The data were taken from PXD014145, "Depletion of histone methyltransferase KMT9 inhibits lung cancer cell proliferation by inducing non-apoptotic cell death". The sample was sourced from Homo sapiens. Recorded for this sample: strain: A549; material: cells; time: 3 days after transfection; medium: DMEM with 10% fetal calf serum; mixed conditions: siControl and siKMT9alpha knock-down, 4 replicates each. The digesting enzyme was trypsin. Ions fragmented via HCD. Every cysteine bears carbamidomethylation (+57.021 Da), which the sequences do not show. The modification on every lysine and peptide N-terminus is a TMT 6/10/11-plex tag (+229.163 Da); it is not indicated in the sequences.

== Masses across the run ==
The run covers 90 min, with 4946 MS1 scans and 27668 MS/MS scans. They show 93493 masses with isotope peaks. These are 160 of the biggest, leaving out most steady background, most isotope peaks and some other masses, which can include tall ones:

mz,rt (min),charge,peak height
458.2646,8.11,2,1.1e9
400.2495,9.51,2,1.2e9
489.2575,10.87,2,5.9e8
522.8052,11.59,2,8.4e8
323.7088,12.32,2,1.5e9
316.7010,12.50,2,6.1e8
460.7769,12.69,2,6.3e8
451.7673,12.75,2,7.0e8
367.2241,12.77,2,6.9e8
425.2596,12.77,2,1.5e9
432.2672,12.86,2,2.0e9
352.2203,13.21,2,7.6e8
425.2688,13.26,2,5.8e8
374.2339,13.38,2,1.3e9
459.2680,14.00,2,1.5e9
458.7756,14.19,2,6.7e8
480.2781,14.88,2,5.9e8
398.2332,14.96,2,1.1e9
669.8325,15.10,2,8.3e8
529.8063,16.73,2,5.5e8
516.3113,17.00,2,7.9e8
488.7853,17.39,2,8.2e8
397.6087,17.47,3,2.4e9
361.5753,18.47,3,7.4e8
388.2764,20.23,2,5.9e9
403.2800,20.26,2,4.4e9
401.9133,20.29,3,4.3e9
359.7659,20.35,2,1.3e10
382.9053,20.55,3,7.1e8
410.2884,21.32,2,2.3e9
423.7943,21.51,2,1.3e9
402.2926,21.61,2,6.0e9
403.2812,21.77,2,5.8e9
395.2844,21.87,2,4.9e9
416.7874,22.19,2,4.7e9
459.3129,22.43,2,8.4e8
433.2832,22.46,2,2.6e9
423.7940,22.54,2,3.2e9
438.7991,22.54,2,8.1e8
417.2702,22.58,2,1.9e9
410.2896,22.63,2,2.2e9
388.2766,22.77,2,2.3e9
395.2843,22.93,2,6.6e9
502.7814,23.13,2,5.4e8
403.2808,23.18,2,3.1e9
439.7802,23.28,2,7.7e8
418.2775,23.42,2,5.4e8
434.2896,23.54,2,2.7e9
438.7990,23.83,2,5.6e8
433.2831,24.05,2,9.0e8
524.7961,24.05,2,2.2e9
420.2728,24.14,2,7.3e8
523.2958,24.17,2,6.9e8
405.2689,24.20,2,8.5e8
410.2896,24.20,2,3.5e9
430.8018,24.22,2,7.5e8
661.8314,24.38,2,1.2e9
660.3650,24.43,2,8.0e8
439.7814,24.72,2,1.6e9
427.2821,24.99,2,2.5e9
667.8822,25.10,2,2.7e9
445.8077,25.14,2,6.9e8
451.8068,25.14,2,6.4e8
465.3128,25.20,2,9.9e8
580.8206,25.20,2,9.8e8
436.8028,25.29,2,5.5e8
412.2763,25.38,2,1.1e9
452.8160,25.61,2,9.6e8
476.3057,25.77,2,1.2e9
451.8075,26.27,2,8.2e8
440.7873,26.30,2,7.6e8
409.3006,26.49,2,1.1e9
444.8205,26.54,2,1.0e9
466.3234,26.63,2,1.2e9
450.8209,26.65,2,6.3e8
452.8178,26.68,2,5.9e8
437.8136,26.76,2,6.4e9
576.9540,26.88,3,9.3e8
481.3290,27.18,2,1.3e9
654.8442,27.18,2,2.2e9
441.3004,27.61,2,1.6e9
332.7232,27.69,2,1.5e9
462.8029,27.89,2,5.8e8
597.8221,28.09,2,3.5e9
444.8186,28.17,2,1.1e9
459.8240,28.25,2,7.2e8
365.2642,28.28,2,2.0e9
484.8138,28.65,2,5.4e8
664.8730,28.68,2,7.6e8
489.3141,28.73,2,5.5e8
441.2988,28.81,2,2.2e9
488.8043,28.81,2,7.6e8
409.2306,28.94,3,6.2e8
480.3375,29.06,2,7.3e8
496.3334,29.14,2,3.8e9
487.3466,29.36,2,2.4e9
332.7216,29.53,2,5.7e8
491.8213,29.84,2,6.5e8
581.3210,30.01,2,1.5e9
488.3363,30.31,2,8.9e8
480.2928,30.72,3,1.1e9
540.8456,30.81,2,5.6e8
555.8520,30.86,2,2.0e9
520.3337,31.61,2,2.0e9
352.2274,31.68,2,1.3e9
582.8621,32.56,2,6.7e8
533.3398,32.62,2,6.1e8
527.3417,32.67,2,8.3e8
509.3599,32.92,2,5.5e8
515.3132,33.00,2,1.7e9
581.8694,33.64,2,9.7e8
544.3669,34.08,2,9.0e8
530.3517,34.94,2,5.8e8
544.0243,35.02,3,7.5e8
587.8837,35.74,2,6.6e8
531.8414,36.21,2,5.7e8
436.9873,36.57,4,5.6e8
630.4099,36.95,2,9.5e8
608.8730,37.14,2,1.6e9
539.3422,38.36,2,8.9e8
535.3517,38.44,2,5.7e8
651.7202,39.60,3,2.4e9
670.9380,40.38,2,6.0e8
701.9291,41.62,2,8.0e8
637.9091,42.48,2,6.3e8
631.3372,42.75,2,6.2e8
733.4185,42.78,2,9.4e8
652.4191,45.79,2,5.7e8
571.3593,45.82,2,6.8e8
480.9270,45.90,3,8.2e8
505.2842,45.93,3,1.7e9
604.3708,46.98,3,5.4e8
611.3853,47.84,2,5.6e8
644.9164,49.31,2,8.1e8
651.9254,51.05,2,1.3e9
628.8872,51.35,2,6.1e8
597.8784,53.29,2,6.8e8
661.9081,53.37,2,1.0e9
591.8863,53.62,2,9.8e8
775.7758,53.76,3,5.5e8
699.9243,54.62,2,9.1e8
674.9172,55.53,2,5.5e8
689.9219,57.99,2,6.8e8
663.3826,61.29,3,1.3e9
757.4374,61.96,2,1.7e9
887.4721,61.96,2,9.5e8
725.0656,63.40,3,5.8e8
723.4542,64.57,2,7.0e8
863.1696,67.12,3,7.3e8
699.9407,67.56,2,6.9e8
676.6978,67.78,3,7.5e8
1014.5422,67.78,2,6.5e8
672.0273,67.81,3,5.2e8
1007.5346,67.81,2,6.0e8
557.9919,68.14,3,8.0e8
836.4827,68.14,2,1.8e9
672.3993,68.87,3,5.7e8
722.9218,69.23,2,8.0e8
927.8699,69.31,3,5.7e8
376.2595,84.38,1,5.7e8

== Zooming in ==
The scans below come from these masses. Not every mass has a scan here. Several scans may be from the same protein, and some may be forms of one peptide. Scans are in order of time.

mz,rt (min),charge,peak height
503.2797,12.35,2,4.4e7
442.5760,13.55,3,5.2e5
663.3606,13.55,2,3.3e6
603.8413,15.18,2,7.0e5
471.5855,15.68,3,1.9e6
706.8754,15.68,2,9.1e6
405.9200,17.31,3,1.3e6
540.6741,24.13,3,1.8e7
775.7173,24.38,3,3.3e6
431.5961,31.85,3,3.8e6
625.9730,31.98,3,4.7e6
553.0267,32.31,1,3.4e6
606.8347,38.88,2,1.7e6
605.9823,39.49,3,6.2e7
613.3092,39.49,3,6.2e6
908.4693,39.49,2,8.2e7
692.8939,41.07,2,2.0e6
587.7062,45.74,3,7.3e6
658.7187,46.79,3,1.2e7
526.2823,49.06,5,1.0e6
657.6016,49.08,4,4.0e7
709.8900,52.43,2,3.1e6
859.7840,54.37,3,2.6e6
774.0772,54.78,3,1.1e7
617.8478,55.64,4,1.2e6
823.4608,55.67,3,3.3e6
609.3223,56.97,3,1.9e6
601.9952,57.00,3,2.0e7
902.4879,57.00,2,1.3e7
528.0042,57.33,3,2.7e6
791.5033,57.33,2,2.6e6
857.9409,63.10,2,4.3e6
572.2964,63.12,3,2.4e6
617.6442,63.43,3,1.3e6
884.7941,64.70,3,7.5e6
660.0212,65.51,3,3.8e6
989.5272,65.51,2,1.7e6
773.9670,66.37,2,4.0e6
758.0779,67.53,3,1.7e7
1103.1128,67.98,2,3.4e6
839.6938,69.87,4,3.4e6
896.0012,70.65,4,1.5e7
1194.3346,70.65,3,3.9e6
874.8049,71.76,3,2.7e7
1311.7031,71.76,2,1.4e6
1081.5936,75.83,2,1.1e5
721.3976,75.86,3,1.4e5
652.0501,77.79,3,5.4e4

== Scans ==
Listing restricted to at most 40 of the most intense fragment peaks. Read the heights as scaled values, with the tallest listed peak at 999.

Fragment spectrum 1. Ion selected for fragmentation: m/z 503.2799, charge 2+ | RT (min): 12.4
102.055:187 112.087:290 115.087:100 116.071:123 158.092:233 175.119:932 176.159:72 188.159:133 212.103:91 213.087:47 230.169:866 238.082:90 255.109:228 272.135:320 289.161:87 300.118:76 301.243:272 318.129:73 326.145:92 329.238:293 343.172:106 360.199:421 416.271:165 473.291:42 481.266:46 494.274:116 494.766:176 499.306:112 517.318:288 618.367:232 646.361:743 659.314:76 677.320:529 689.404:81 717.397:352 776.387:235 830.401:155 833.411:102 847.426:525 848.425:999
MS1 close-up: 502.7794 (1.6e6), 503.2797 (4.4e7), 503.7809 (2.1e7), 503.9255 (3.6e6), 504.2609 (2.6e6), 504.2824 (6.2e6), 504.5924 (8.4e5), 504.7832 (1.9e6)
Ion assignments:
102.06	E immonium
112.09	R-17 immonium
158.09	y1-17
175.12	y1
230.17	intact tag
272.14	y2-17
289.16	y2
300.12	int(STE-18)
301.24	a1
318.13	int(STE)
329.24	b1
343.17	y3-17
360.20	y3
416.27	b2
494.27	precursor-18(2+)
494.77	precursor-17(2+)
499.31	b3-18
517.32	b3
618.37	a4
646.36	b4
659.31	y6-18
677.32	y6
689.40	a5
717.40	b5
Candidate: VSTEANR [99%]

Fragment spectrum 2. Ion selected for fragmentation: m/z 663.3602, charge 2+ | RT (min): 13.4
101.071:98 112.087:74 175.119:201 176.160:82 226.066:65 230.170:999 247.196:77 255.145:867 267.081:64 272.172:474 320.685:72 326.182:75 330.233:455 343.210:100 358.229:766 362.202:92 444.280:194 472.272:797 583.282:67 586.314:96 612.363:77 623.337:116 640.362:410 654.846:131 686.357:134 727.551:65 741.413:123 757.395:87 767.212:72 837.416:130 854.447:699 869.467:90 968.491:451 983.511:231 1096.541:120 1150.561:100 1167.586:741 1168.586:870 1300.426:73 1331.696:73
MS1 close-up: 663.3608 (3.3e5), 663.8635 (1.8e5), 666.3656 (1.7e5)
Ion assignments:
101.07	Q immonium
112.09	R-17 immonium
175.12	y1
230.17	intact tag
255.15	y2-17
272.17	y2
326.18	y3-17
330.23	a1
343.21	y3
358.23	b1
444.28	a2
472.27	b2
583.28	int(PATQNA)
612.36	a4
623.34	b4-17
640.36	b4
654.85	precursor-17(2+)
686.36	y6
741.41	b5
757.40	y7
837.42	y8-17
854.45	y8
869.47	b6
968.49	y9
983.51	b7
Candidate: QNPATQNAPR [99%]

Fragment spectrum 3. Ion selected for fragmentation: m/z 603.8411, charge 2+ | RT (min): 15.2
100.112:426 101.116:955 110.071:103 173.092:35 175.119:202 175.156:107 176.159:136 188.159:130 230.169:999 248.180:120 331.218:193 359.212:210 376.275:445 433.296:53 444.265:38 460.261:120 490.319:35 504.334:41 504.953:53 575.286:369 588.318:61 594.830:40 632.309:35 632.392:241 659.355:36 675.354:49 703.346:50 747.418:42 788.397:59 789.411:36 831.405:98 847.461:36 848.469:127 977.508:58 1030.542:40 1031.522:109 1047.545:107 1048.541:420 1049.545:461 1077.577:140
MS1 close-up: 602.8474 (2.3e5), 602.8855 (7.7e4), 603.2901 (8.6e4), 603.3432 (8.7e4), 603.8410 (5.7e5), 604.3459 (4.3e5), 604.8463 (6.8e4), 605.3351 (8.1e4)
Ion assignments:
230.17	intact tag
331.22	a1
359.21	b1
376.28	y1
460.26	b2
504.33	y2
575.29	b3
594.83	precursor-18(2+)
632.31	b4
632.39	y4
675.35	a5
703.35	b5
747.42	y5
831.41	b6
848.47	y6
Candidate: ETDGAQK [99%]

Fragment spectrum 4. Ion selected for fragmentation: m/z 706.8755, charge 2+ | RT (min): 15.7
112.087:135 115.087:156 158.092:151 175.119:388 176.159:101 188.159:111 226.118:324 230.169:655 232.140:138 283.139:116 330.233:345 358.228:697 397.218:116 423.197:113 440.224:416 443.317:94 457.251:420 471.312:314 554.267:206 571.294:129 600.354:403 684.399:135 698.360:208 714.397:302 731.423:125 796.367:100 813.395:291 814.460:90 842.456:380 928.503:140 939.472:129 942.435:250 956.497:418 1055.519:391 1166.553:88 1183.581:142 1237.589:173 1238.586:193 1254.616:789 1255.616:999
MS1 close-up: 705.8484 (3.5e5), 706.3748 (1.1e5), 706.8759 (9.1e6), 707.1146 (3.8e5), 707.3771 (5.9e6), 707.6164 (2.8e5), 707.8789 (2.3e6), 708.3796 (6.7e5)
Ion assignments:
112.09	R-17 immonium
158.09	y1-17
175.12	y1
226.12	int(PQ)
230.17	intact tag
232.14	y2
283.14	int(PQG)
330.23	a1
358.23	b1
440.22	y4-17
443.32	a2
457.25	y4
471.31	b2
554.27	y5-17
571.29	y5
600.35	b3
698.36	precursor-17(2+)
714.40	b4
796.37	y7-17
813.40	y7
814.46	a5
842.46	b5
928.50	a6
939.47	b6-17
942.44	y8
956.50	b6
1055.52	y9
Candidate: QLENQNPQGR [99%]

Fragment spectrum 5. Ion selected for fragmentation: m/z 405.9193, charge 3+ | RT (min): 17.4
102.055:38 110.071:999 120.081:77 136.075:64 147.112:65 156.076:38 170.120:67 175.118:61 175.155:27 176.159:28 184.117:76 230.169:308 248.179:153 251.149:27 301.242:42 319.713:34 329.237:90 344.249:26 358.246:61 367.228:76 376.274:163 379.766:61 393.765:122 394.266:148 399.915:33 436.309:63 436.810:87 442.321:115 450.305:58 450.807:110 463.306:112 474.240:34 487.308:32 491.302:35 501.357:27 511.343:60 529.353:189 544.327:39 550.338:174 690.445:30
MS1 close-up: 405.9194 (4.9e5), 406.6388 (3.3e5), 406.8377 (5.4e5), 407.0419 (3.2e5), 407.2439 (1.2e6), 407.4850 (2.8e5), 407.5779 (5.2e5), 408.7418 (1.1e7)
Ion assignments:
110.07	H immonium
230.17	intact tag
301.24	a1
329.24	b1
376.27	y1
399.92	precursor-18(3+)
442.32	b2
463.31	y2
501.36	a3
511.34	b3-18
529.35	b3
550.34	y3
Candidate: VLSHSSK [99%]

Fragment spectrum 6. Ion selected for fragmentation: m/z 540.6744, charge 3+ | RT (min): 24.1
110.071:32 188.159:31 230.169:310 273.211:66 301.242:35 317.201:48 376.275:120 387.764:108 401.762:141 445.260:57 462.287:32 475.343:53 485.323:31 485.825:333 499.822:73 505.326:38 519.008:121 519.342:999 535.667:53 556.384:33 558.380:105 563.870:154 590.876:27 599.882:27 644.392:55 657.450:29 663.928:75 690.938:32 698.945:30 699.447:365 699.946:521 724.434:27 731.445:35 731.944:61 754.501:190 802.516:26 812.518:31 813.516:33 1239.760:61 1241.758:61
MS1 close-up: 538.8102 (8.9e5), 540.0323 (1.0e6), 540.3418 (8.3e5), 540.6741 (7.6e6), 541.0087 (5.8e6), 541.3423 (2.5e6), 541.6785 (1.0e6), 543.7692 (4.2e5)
Ion assignments:
230.17	intact tag
317.20	b1
376.28	y1
401.76	b3(2+)
445.26	b2
475.34	y2
499.82	b5(2+)
519.34	precursor-64(3+)
558.38	y3-64
657.45	y4-64
754.50	y5-64
802.52	b3
Candidate: SQKPVM[+15.9949]VK [90%]

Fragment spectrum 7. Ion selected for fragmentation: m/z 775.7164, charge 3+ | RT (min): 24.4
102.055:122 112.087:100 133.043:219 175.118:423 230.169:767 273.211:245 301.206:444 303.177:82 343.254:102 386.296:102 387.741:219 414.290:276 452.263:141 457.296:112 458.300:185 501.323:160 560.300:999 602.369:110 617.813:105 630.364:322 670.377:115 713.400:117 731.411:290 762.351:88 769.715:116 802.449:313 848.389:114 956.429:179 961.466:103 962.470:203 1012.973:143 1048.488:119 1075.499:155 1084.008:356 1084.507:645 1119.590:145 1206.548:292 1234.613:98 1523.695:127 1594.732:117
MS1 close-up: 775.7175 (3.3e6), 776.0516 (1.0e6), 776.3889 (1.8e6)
Ion assignments:
102.06	E immonium
112.09	R-17 immonium
133.04	C(cam) immonium
175.12	y1
230.17	intact tag
273.21	a1
301.21	b1
303.18	y2
386.30	a2
387.74	y4(2+)
414.29	b2
452.26	y5(2+)
501.32	b3
560.30	y7(2+)
602.37	a4
617.81	y8(2+)
630.36	b4
713.40	b5-18
731.41	b5
762.35	y10(2+)
769.72	precursor-18(3+)
802.45	b6
848.39	y12(2+)
956.43	y14(2+)
962.47	b7
1012.97	y15(2+)
1119.59	y7
1206.55	b9
1234.61	y8
1523.70	y10
1594.73	y11
Candidate: ALSETACEDSEENKQR [99%]

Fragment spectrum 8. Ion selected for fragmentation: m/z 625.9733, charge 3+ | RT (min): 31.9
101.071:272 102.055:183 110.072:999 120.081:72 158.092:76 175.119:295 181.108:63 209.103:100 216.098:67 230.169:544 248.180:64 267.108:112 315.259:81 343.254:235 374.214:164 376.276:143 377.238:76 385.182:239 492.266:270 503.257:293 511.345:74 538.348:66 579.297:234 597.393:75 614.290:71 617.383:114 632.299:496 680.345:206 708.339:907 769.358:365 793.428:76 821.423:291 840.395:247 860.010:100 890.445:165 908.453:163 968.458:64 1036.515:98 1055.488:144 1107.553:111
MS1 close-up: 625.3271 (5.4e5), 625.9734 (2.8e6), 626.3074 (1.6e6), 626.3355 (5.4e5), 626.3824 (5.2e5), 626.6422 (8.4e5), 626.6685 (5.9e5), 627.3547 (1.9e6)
Ion assignments:
101.07	Q immonium
102.06	E immonium
110.07	H immonium
120.08	F immonium
158.09	y1-17
175.12	y1
181.11	int(AH-28)
209.10	int(AH)
216.10	int(SQ)
230.17	intact tag
267.11	int(HE)
374.21	y3
377.24	b1
385.18	y6(2+)
492.27	b2
503.26	y4
579.30	b3
614.29	y5-18
632.30	y5
680.35	a4
708.34	b4
769.36	y6
793.43	a5
821.42	b5
840.40	y7
890.45	b6-18
908.45	b6
968.46	y8
1036.52	b7
1055.49	y9
1107.55	b8
Candidate: FDSELSQAHEEAQR [99%]

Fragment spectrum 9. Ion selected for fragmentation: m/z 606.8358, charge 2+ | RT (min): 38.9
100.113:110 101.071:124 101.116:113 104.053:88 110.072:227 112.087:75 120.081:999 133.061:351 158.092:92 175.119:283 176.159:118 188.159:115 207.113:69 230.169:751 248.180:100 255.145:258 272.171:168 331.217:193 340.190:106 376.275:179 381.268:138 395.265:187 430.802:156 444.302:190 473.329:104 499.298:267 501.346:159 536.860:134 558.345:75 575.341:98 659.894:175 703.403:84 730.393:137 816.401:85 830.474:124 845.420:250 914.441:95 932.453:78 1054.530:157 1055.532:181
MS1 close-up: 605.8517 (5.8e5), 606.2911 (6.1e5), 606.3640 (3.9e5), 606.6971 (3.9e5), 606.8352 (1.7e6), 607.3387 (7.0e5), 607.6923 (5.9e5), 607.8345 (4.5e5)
Ion assignments:
101.07	Q immonium
104.05	M immonium
112.09	R-17 immonium
120.08	F immonium
158.09	y1-17
175.12	y1
230.17	intact tag
331.22	b1
444.30	b2
575.34	b3
703.40	b4
Candidate: TLMQTSFR [98%]

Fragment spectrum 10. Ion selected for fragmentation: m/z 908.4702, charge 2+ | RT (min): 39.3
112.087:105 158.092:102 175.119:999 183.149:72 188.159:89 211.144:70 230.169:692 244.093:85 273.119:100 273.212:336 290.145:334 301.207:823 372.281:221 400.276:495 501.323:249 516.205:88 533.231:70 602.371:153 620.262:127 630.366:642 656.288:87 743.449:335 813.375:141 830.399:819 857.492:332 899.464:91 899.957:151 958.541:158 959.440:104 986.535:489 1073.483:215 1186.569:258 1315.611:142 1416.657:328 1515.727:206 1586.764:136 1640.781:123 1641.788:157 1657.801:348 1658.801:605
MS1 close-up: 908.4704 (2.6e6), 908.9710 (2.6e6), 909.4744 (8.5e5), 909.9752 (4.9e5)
Ion assignments:
112.09	R-17 immonium
158.09	y1-17
175.12	y1
183.15	int(PL-28)
211.14	int(PL)
230.17	intact tag
244.09	int(NE)
273.12	y2-17
273.21	a1
290.15	y2
301.21	b1
372.28	a2
400.28	b2
501.32	b3
516.21	y4-17
533.23	y4
602.37	a4
620.26	y5
630.37	b4
656.29	int(PLSNED)
743.45	b5
813.38	y7-17
830.40	y7
857.49	b6
899.46	precursor-18(2+)
899.96	precursor-17(2+)
958.54	a7
959.44	y8
986.54	b7
1073.48	y9
1186.57	y10
1315.61	y11
1416.66	y12
1515.73	y13
Candidate: AVTELNEPLSNEDR [99%]

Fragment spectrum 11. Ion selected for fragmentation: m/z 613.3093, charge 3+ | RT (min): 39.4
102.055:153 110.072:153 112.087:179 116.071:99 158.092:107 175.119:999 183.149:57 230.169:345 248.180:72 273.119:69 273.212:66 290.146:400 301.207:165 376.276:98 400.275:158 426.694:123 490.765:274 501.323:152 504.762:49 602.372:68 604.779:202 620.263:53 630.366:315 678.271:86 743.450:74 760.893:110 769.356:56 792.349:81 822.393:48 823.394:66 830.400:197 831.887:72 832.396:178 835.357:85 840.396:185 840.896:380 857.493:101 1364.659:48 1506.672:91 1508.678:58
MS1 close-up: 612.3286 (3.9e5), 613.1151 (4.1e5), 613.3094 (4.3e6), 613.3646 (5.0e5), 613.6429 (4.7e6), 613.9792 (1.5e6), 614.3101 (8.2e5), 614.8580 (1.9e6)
Against scan 10, this peptide measures about 21.98 Da heavier. Shared peaks include that scan's b3, b4, b5, b6, y1, y2, y5 and y7.
Ion assignments:
102.06	E immonium
112.09	R-17 immonium
158.09	y1-17
175.12	y1
230.17	intact tag
273.12	y2-17
273.21	a1
290.15	y2
301.21	b1
400.28	b2
501.32	b3
602.37	a4
604.78	y10(2+)
620.26	y5
630.37	b4
743.45	b5
769.36	y13(2+)
830.40	y7
857.49	b6
Candidate: AVTELNEPLSNEDR with a sodium ion in place of a proton (+21.982 Da) (unlocalised) [90%]

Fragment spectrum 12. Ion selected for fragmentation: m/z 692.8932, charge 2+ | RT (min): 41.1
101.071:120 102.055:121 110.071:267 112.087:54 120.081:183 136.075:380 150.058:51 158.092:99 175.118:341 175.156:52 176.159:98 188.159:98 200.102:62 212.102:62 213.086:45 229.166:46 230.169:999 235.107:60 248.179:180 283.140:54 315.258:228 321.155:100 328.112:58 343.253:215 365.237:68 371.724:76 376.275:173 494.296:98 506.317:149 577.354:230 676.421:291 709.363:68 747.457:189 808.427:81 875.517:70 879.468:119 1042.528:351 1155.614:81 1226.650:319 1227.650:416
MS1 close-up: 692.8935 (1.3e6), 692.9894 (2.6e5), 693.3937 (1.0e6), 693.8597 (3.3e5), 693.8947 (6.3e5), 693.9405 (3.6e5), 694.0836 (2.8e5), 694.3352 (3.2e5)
Ion assignments:
101.07	Q immonium
112.09	R-17 immonium
136.08	Y immonium
158.09	y1-17
175.12	y1
200.10	int(AQ)
230.17	intact tag
235.11	int(YA)
315.26	a1
321.16	y2-17
343.25	b1
506.32	b2
577.35	b3
676.42	b4
709.36	y6
747.46	b5
808.43	y7
875.52	b6
879.47	y8
1042.53	y9
Candidate: IYAVAQTAYR [99%]

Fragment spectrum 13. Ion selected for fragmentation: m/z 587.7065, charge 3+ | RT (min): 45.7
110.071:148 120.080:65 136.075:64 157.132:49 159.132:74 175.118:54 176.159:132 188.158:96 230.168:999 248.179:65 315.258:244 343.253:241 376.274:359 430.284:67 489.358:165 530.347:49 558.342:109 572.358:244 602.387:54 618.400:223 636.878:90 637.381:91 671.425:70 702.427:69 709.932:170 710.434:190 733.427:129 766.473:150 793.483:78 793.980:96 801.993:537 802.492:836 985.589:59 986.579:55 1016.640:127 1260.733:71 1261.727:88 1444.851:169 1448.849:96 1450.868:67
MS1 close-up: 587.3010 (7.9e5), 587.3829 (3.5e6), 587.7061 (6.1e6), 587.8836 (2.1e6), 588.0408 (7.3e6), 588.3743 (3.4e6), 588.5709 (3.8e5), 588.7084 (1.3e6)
Ion assignments:
230.17	intact tag
315.26	a1
343.25	b1
376.27	y1
430.28	b2
489.36	y2
530.35	a3
558.34	b3
572.36	b6(2+)
602.39	y6(2+)
618.40	y3
636.88	b7(2+)
637.38	b7(2+) isotope
671.43	b4
709.93	y8(2+)
710.43	y8(2+) isotope
733.43	y4
Candidate: ISQLKDELK [99%]

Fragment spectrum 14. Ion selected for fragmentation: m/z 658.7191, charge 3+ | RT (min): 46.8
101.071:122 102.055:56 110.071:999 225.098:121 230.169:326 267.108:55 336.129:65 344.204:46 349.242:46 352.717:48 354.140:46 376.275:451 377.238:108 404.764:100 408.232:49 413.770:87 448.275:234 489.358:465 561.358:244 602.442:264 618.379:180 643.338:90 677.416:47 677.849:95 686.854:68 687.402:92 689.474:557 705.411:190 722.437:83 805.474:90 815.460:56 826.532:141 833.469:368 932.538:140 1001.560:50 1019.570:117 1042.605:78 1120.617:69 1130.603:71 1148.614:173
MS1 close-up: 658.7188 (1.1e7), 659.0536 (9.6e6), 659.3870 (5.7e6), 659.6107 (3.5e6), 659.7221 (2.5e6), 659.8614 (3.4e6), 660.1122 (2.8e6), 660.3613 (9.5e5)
Ion assignments:
101.07	Q immonium
102.06	E immonium
110.07	H immonium
225.10	int(HS)
230.17	intact tag
267.11	int(EH)
336.13	int(SEH-18)
349.24	a1
354.14	int(SEH)
376.28	y1
377.24	b1
404.76	y5-18(2+)
413.77	y5(2+)
448.28	b2
489.36	y2
561.36	b3
602.44	y3
618.38	b4
643.34	b10(2+)
677.42	a5
677.85	b11-18(2+)
686.85	b11(2+)
687.40	b5-18
689.47	y4
705.41	b5
805.47	a6
815.46	b6-18
826.53	y5
833.47	b6
932.54	b7
1001.56	b8-18
1019.57	b8
1042.61	y7
1120.62	a9
1130.60	b9-18
1148.61	b9
Candidate: FAIGSQVSEHSIIK [99%]

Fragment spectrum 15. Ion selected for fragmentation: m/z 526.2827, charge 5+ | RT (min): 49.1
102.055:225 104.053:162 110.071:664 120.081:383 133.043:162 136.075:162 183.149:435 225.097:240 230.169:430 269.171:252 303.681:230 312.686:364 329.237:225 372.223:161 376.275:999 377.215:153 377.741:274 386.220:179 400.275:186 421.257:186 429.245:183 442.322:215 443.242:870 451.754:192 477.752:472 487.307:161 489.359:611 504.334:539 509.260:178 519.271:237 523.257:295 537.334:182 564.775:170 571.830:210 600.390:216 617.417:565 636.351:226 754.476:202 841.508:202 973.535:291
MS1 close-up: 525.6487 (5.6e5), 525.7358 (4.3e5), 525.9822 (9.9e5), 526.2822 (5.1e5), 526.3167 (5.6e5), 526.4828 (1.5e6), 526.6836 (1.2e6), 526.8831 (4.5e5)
Ion assignments:
102.06	E immonium
104.05	M immonium
110.07	H immonium
120.08	F immonium
133.04	C(cam) immonium
225.10	int(HS)
230.17	intact tag
269.17	b3(2+)
303.68	b4-18(2+)
312.69	b4(2+)
329.24	b1
376.28	y1
377.22	b5-18(2+)
377.74	y4(2+)
386.22	b5(2+)
400.28	b2
421.26	y5(2+)
443.24	b6(2+)
489.36	y2
523.26	b7(2+)
537.33	b3
564.78	b8-18(2+)
571.83	y8(2+)
600.39	y3-17
617.42	y3
636.35	y9(2+)
754.48	y4
841.51	y5
Candidate: VAHSFNCTPIEGMLSHQLK [99%]

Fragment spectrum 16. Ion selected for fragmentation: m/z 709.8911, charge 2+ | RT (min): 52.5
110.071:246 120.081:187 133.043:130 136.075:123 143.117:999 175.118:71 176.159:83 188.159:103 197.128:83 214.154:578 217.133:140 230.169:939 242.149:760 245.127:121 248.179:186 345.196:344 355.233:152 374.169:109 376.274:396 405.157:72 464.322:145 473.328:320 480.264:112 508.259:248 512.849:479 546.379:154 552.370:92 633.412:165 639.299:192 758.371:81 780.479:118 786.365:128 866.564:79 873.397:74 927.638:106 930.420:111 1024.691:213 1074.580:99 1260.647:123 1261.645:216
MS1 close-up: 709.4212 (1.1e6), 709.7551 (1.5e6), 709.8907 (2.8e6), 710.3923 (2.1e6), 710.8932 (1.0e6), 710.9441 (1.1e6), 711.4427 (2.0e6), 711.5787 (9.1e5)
Ion assignments:
120.08	F immonium
136.08	Y immonium
230.17	intact tag
345.20	b1
376.27	y1
480.26	a2
508.26	b2
546.38	y3
633.41	y4
639.30	b3
758.37	a4
780.48	y5
786.37	b4
873.40	b5
930.42	b6
1074.58	y7
Candidate: DYMFSGLK [99%]

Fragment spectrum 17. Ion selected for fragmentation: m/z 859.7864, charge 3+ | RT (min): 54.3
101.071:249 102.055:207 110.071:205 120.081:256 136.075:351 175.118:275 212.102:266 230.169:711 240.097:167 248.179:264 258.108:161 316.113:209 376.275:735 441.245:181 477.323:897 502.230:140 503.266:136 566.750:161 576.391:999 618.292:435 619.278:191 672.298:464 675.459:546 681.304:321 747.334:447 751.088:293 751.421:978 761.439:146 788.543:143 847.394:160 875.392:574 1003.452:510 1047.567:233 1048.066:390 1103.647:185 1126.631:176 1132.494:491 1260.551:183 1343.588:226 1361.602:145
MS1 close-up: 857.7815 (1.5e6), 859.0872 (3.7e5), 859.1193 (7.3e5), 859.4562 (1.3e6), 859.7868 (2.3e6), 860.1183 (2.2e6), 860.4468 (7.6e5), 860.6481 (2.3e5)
Ion assignments:
101.07	Q immonium
102.06	E immonium
230.17	intact tag
240.10	int(EQ-18)
258.11	int(EQ)
316.11	int(AED)
376.28	y1
477.32	y2
503.27	b3
576.39	y3
618.29	b4
675.46	y4
747.33	b5
788.54	y5
847.39	a6
875.39	b6
1003.45	b7
1103.65	y8
1132.49	b8
1260.55	b9
1343.59	b10-18
1361.60	b10
Candidate: SGEDEQQEQTIAEDLVVTK [90%]

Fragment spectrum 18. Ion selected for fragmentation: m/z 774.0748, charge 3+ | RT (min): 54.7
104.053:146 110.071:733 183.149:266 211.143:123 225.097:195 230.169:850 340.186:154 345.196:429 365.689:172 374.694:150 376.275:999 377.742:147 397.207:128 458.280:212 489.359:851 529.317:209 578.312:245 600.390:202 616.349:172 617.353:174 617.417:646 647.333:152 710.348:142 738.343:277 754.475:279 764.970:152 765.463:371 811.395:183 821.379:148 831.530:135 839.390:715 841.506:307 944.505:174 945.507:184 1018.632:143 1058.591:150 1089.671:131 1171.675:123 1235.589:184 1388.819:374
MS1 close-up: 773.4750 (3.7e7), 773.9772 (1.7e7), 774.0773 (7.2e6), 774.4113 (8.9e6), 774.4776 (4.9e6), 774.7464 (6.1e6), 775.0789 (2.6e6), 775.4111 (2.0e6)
Against scan 15, the neutral mass is about 307.17 Da lighter. Shared peaks include scan 15's y1, y2, y3, y4, y4(2+) and y5.
Ion assignments:
104.05	M immonium
110.07	H immonium
183.15	int(PI-28)
211.14	int(PI)
225.10	int(SH)
230.17	intact tag
340.19	int(PIE)
376.28	y1
377.74	y4(2+)
397.21	int(PIEG)
489.36	y2
578.31	b3
600.39	y3-17
617.42	y3
710.35	a4
738.34	b4
754.48	y4
811.40	a5
821.38	b5-18
839.39	b5
841.51	y5
1235.59	b9
Candidate: SFNCTPIEGMLSHQLK [99%]

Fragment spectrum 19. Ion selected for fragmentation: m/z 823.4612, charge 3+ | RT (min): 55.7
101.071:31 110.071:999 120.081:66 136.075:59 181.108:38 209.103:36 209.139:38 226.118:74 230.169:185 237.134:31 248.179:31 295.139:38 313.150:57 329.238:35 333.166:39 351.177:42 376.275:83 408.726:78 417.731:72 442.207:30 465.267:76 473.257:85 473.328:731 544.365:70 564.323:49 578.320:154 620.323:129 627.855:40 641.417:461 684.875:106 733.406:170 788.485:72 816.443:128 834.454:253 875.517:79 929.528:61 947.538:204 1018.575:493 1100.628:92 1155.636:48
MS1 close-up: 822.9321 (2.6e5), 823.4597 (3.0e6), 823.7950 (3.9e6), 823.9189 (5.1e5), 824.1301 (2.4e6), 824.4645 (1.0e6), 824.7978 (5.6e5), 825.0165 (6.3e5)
Ion assignments:
101.07	Q immonium
110.07	H immonium
120.08	F immonium
181.11	int(AH-28)
209.10	int(AH)
209.14	int(HV-28)
226.12	int(PQ)
230.17	intact tag
237.13	int(HV)
295.14	int(PQS-18)
313.15	int(PQS)
351.18	int(HVN)
376.28	y1
473.26	b2
473.33	y2
544.37	y3
578.32	b8(2+)
620.32	b3
627.86	b9(2+)
641.42	y4
684.88	b10(2+)
733.41	b4
788.49	y5
816.44	b5-18
834.45	b5
875.52	y6
929.53	b6-18
947.54	b6
1018.58	b7
1100.63	y8
1155.64	b8
Candidate: NEFITLAHVNPQSFPAPK [99%]

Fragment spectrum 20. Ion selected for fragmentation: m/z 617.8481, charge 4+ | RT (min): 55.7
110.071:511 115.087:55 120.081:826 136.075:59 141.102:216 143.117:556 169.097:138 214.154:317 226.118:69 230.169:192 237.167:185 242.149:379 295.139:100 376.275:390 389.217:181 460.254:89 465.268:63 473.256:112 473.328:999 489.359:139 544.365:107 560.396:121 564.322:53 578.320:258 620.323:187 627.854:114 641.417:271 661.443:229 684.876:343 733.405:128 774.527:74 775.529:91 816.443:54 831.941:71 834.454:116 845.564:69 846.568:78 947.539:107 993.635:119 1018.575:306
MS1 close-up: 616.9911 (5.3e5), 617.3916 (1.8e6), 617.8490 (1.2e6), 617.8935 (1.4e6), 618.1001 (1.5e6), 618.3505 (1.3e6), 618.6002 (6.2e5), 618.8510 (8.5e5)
Same neutral mass as scan 19, at another charge and at about the same time. Recurring here: scan 19's b7, b8(2+), b9(2+), b10(2+), y1, y2, y3 and y4.
Ion assignments:
110.07	H immonium
120.08	F immonium
141.10	int(PA-28)
169.10	int(PA)
226.12	int(PQ)
230.17	intact tag
237.17	y2(2+)
376.28	y1
473.26	b2
473.33	y2
544.37	y3
578.32	b8(2+)
620.32	b3
627.85	b9(2+)
641.42	y4
684.88	b10(2+)
733.41	b4
816.44	b5-18
831.94	b13-18(2+)
834.45	b5
947.54	b6
1018.58	b7
Candidate: NEFITLAHVNPQSFPAPK [99%]

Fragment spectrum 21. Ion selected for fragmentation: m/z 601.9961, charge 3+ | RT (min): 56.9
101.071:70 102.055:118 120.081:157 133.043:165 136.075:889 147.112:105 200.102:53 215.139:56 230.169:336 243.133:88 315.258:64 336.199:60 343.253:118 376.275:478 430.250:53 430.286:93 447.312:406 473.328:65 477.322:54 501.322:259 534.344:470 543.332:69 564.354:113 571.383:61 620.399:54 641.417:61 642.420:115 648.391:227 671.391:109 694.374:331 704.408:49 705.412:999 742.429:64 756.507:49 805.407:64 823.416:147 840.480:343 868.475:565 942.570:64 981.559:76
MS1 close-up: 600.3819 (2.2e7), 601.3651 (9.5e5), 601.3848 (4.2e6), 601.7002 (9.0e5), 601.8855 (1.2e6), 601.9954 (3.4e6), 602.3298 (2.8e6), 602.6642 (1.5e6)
Ion assignments:
102.06	E immonium
120.08	F immonium
133.04	C(cam) immonium
136.08	Y immonium
215.14	int(LE-28)
230.17	intact tag
243.13	int(LE)
315.26	a1
343.25	b1
376.28	y1
430.29	b2
447.31	y2
473.33	a3
501.32	b3
534.34	y3
620.40	a4
648.39	b4
694.37	y4
705.41	b5
805.41	y5-18
823.42	y5
840.48	a6
868.48	b6
981.56	b7
Candidate: ISAFGYLECSAK [99%]

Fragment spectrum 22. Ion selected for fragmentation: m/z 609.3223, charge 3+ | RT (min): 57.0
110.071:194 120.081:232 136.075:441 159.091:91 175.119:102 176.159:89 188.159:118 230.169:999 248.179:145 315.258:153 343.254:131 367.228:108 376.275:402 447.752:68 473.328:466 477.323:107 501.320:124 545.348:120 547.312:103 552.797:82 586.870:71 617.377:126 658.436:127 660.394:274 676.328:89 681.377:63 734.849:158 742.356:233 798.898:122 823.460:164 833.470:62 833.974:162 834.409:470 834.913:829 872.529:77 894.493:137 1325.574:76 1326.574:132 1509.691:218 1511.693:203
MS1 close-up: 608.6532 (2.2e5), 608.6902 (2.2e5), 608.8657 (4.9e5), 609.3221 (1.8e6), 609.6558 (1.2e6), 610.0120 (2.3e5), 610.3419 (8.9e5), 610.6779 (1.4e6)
Ion assignments: none
Candidate: no peptide assigned

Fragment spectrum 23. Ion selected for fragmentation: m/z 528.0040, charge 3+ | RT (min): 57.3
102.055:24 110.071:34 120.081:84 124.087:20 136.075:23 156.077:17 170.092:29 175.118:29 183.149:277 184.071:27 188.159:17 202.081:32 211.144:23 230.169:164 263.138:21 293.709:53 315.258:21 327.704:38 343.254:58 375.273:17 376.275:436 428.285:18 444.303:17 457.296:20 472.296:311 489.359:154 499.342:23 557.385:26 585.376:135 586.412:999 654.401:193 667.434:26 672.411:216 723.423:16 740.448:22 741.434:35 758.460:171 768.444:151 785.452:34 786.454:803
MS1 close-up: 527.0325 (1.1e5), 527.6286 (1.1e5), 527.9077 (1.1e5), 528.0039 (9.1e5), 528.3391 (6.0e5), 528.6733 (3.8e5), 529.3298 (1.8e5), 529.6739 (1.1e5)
Ion assignments:
102.06	E immonium
183.15	int(PI-28)
184.07	int(SN-18)
202.08	int(SN)
211.14	int(PI)
230.17	intact tag
293.71	y3(2+)
315.26	a1
343.25	b1
376.28	y1
444.30	a2
472.30	b2
489.36	y2
557.39	a3
585.38	b3
586.41	y3
654.40	b4-18
672.41	b4
758.46	a5
768.44	b5-18
786.45	b5
Candidate: LEISNPIPIK [99%]

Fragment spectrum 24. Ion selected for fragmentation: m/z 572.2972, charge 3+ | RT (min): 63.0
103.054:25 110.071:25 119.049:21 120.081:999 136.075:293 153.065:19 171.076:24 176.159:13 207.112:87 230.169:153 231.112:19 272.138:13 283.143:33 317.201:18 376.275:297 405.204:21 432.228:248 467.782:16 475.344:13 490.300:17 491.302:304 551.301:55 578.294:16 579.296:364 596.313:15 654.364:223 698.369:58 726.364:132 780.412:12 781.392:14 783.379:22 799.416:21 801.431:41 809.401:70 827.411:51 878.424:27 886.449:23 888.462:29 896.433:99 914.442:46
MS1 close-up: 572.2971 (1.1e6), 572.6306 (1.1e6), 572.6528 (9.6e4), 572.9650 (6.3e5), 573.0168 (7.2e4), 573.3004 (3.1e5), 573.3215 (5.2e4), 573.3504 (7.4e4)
Ion assignments:
120.08	F immonium
136.08	Y immonium
230.17	intact tag
317.20	b1
376.28	y1
432.23	b2
491.30	y2
551.30	a3
579.30	b3
654.36	y3
698.37	a4
726.36	b4
799.42	a5
801.43	y4
809.40	b5-18
827.41	b5
886.45	a6
888.46	y5
896.43	b6-18
914.44	b6
Candidate: SDFFTSFYDK [99%]

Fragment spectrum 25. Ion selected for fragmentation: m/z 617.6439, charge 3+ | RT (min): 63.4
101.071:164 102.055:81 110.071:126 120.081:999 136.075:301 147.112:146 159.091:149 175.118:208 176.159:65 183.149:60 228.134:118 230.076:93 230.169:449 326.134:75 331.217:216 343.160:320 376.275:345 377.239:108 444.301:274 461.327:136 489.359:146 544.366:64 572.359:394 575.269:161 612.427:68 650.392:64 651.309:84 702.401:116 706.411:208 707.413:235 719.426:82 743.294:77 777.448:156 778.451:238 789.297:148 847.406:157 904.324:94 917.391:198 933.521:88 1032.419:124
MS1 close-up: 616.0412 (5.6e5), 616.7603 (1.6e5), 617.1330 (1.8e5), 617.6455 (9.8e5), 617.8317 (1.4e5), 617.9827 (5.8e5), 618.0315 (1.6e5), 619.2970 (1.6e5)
Ion assignments: none
Candidate: no peptide assigned

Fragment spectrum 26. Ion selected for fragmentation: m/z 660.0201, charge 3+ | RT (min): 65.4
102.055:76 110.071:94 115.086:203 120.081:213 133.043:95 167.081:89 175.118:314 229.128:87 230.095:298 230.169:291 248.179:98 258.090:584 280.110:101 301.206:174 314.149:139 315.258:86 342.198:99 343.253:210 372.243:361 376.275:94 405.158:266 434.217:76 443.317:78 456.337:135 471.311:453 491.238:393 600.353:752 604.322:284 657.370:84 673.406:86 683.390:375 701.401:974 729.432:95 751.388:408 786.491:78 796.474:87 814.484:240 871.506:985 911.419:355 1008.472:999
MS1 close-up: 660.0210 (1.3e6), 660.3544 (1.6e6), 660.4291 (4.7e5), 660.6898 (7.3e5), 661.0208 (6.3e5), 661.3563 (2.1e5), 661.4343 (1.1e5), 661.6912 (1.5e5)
Ion assignments:
102.06	E immonium
120.08	F immonium
133.04	C(cam) immonium
175.12	y1
229.13	y2-17
230.10	int(PC-28)
230.17	intact tag
258.09	int(PC)
301.21	b1
372.24	b2
405.16	int(PCF)
434.22	y4
443.32	a3
471.31	b3
491.24	y5
600.35	b4
604.32	y6
673.41	a5
683.39	b5-18
701.40	b5
751.39	y7
786.49	a6
796.47	b6-18
814.48	b6
871.51	b7
911.42	y8
1008.47	y9
Candidate: AAVETLGVPCFLGGMAR [99%]

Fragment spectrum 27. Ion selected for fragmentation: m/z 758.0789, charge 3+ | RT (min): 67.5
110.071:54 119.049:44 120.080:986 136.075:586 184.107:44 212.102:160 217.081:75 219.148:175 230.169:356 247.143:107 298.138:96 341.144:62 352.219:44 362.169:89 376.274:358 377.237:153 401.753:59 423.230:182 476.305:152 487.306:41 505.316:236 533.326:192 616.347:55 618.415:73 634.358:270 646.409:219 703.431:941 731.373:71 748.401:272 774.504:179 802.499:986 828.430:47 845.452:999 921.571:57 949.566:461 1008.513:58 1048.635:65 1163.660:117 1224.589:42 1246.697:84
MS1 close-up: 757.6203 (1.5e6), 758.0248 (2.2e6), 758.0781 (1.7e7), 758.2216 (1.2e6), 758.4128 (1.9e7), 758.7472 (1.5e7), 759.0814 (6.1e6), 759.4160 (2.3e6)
Ion assignments:
120.08	F immonium
136.08	Y immonium
184.11	int(PN-28)
212.10	int(PN)
217.08	int(DT)
219.15	int(VF-28)
230.17	intact tag
247.14	int(VF)
341.14	int(PNE)
362.17	int(FVD)
376.27	y1
377.24	b1
423.23	y5(2+)
476.31	b2
487.31	y2-18
505.32	y2
533.33	b3
616.35	y3-18
618.42	a4
634.36	y3
646.41	b4
703.43	b5
731.37	y4-17
748.40	y4
774.50	a6
802.50	b6
828.43	y5-17
845.45	y5
921.57	a7
949.57	b7
1008.51	y6
1048.64	b8
1163.66	b9
1224.59	y8
1246.70	b10-18
Candidate: FVGLGVFVDTYPNEEK [99%]

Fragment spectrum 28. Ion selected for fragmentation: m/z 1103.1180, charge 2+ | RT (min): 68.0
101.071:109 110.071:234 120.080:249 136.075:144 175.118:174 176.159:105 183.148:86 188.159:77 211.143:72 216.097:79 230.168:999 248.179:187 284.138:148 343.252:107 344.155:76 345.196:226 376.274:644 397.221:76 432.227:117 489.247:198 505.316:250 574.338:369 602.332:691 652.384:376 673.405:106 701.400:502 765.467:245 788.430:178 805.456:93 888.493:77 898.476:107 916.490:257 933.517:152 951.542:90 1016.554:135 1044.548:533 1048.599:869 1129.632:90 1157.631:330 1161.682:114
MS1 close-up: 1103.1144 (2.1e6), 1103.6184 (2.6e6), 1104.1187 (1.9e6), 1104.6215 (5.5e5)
Ion assignments:
101.07	Q immonium
120.08	F immonium
183.15	int(LP-28)
211.14	int(LP)
216.10	int(SQ)
230.17	intact tag
284.14	int(PW)
344.16	int(SQQ)
345.20	b1
376.27	y1
397.22	int(LPW)
432.23	b2
489.25	b3
505.32	y2
574.34	a4
602.33	b4
652.38	y3
673.41	a5
701.40	b5
765.47	y4
788.43	b6
888.49	a7
898.48	b7-18
916.49	b7
951.54	y5
1016.55	a8
1044.55	b8
1048.60	y6
1129.63	a9
1157.63	b9
1161.68	y7
Candidate: DSGLVSQQLPWLFEK [99%]

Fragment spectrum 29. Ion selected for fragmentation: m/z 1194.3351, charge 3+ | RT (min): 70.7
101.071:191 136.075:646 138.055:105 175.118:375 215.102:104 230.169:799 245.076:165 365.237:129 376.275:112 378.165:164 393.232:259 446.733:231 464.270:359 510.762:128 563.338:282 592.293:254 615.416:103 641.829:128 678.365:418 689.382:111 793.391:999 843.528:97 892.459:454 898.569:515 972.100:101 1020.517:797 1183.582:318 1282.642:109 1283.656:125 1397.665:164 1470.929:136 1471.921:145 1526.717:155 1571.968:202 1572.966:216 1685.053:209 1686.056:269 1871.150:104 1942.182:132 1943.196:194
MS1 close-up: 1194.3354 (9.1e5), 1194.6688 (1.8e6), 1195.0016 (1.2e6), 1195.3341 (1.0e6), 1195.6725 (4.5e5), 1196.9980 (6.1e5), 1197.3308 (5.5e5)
Ion assignments:
101.07	Q immonium
136.08	Y immonium
175.12	y1
215.10	int(VD)
230.17	intact tag
245.08	int(DE)
365.24	a1
378.17	int(YVD)
393.23	b1
464.27	b2
563.34	b3
615.42	y5
678.37	b4
793.39	b5
892.46	b6
898.57	y8
1020.52	b7
1183.58	b8
1282.64	b9
1283.66	b9 isotope
1397.67	b10
1470.93	y11
1471.92	y11 isotope
1526.72	b11
1571.97	y12
1572.97	y12 isotope
1685.05	y13
1686.06	y13 isotope
1871.15	y15
1942.18	y16
1943.20	y16 isotope
Candidate: YAVDDVQYVDEIASVLTSQKPSVLLTLR [99%]

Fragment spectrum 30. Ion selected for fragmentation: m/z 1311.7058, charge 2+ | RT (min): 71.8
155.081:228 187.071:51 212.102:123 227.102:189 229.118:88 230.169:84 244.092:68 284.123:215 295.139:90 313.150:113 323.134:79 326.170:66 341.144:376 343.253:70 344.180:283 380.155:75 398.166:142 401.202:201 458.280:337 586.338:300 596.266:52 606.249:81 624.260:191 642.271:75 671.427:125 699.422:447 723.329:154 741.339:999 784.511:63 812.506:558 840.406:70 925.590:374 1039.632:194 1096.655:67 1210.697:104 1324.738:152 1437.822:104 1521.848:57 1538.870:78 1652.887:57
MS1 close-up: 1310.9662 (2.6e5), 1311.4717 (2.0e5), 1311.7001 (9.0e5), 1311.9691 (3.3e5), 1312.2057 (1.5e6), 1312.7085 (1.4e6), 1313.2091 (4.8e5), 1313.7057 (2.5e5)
Ion assignments:
155.08	int(PG)
187.07	int(GE)
212.10	int(PGG)
227.10	int(PE)
229.12	y2-18
230.17	intact tag
244.09	int(DQ)
284.12	int(EGP)
326.17	y3-18
341.14	int(PGGE)
343.25	b1
344.18	y3
398.17	int(PGGEG)
401.20	y4
458.28	b2
586.34	b3
671.43	a4
699.42	b4
723.33	y8-18
741.34	y8
784.51	a5
812.51	b5
840.41	y9
925.59	b6
1039.63	b7
1096.66	b8
1210.70	b9
1324.74	b10
1437.82	b11
1521.85	b12-17
1538.87	b12
1652.89	b13-17
Candidate: LDQILLNGNNITMLVPGGEGPEV [99%]

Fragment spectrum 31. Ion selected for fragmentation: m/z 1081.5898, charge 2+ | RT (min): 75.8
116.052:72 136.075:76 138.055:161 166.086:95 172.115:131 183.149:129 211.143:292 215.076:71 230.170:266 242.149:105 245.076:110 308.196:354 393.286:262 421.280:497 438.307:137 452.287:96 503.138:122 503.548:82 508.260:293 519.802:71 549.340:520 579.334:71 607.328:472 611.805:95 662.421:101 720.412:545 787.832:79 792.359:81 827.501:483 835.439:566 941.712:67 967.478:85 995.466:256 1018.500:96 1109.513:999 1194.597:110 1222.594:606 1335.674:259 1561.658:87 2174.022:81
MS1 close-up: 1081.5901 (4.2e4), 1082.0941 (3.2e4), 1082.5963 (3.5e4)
Ion assignments:
136.08	Y immonium
166.09	y1
183.15	int(LP-28)
211.14	int(LP)
230.17	intact tag
242.15	int(LQ)
308.20	int(LPP)
421.28	int(ILPP)
452.29	int(PLLQ)
508.26	b2
549.34	int(PPLLQ)
579.33	a3
607.33	b3
662.42	int(PPLLQL)
720.41	b4
827.50	y7
835.44	b5
967.48	a6
995.47	b6
1109.51	b7
1194.60	a8
1222.59	b8
1335.67	b9
Candidate: DYVLDCNILPPLLQLF [99%]

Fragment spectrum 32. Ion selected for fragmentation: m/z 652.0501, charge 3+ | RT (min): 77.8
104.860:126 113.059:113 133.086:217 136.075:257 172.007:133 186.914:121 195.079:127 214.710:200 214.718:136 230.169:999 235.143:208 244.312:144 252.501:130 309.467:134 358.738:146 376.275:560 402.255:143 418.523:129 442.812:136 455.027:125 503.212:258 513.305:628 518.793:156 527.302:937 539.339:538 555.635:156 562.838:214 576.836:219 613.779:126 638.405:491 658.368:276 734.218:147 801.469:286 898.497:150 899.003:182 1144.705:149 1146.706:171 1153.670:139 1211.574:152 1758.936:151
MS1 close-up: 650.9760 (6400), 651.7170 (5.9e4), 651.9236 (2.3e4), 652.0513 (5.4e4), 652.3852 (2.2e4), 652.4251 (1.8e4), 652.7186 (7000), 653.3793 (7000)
Ion assignments: none
Candidate: none found

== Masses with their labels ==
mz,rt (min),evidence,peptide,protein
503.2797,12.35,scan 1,VSTEANR,RP2
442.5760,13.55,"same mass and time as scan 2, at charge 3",QNPATQNAPR,MYO18A
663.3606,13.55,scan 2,QNPATQNAPR,MYO18A
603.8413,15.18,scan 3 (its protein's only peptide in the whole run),ETDGAQK,ING1 (rests on one peptide)
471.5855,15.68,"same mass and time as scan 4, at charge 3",QLENQNPQGR,URB2
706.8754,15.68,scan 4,QLENQNPQGR,URB2
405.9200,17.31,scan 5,VLSHSSK,ILVBL
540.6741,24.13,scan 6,SQKPVM[+15.9949]VK,RPL28
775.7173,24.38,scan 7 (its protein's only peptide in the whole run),ALSETACEDSEENKQR,LRRC8D (rests on one peptide)
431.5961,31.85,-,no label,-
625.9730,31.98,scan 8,FDSELSQAHEEAQR,MYO18A
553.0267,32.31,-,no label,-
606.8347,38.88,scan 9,TLMQTSFR,URB2
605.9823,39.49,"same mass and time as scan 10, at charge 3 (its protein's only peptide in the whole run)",AVTELNEPLSNEDR,YWHAH (rests on one peptide)
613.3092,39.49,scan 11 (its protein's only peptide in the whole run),AVTELNEPLSNEDR + a sodium ion in place of a proton (+21.982 Da) (site open),YWHAH (rests on one peptide)
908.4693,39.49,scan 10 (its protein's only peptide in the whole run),AVTELNEPLSNEDR,YWHAH (rests on one peptide)
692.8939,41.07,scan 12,IYAVAQTAYR,MYO18A
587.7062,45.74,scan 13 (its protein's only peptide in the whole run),ISQLKDELK,RBM27 (rests on one peptide)
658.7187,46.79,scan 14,FAIGSQVSEHSIIK,MCM5
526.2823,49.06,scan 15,VAHSFNCTPIEGMLSHQLK,PA2G4
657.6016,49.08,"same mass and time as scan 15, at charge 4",VAHSFNCTPIEGMLSHQLK,PA2G4
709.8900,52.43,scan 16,DYMFSGLK,RP2
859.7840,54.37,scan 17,SGEDEQQEQTIAEDLVVTK,PA2G4
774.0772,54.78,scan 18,SFNCTPIEGMLSHQLK,PA2G4
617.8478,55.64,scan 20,NEFITLAHVNPQSFPAPK,PAPOLA (or a close relative)
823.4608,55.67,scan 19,NEFITLAHVNPQSFPAPK,PAPOLA (or a close relative)
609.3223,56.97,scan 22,no label,-
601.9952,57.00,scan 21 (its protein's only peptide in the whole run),ISAFGYLECSAK,RHOC (rests on one peptide)
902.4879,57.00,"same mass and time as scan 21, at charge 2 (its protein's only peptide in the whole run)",ISAFGYLECSAK,RHOC (rests on one peptide)
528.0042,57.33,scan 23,LEISNPIPIK,MYO18A
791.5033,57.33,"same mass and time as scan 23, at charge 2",LEISNPIPIK,MYO18A
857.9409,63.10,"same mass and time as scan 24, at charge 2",SDFFTSFYDK,PAPOLA
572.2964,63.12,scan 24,SDFFTSFYDK,PAPOLA
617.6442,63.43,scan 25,no label,-
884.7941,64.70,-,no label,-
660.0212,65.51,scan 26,AAVETLGVPCFLGGMAR,ILVBL
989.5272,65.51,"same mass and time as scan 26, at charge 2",AAVETLGVPCFLGGMAR,ILVBL
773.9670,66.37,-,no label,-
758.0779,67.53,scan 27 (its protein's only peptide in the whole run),FVGLGVFVDTYPNEEK,LMAN2L (rests on one peptide)
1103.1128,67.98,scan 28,DSGLVSQQLPWLFEK,URB2
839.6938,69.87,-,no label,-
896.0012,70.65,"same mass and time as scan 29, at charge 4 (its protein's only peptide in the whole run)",YAVDDVQYVDEIASVLTSQKPSVLLTLR,PEPD (rests on one peptide)
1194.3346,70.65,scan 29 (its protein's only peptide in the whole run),YAVDDVQYVDEIASVLTSQKPSVLLTLR,PEPD (rests on one peptide)
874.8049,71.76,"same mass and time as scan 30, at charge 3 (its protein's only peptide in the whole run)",LDQILLNGNNITMLVPGGEGPEV,LSM5 (rests on one peptide)
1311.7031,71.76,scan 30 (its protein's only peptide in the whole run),LDQILLNGNNITMLVPGGEGPEV,LSM5 (rests on one peptide)
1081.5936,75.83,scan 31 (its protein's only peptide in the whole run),DYVLDCNILPPLLQLF,KPNA1 (rests on one peptide)
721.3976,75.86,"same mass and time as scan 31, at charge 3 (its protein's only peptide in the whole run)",DYVLDCNILPPLLQLF,KPNA1 (rests on one peptide)
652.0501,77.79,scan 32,no label,-

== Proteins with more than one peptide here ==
- Scans 1 and 16: 2 peptides of Protein XRP2 (RP2, O75695). These scans cover residues 39-46 and 212-218 of its 350 residues.
- Scans 2, 8, 12 and 23: 4 peptides of Unconventional myosin-XVIIIa (MYO18A, Q92614). These scans cover residues 60-69, 474-483, 951-960 and 1463-1476 of its 2054 residues.
- Scans 4, 9 and 28: 3 peptides of Unhealthy ribosome biogenesis protein 2 homolog (URB2, Q14146). These scans cover residues 685-692, 830-844 and 1044-1053 of its 1524 residues.
- Scans 5 and 26: 2 peptides of 2-hydroxyacyl-CoA lyase 2 (ILVBL, A1L0T0). These scans cover residues 306-322 and 363-369 of its 632 residues.
- Scans 15, 17 and 18: 3 peptides of Proliferation-associated protein 2G4 (PA2G4, Q9UQ80). These scans cover residues 2-20 and 173-191 of its 394 residues.
- Scans 19, 20 and 24: 2 peptides of Poly(A) polymerase alpha (PAPOLA, P51003). These scans cover residues 127-136 and 408-425 of its 745 residues. 1 of the peptides could also come from a close relative.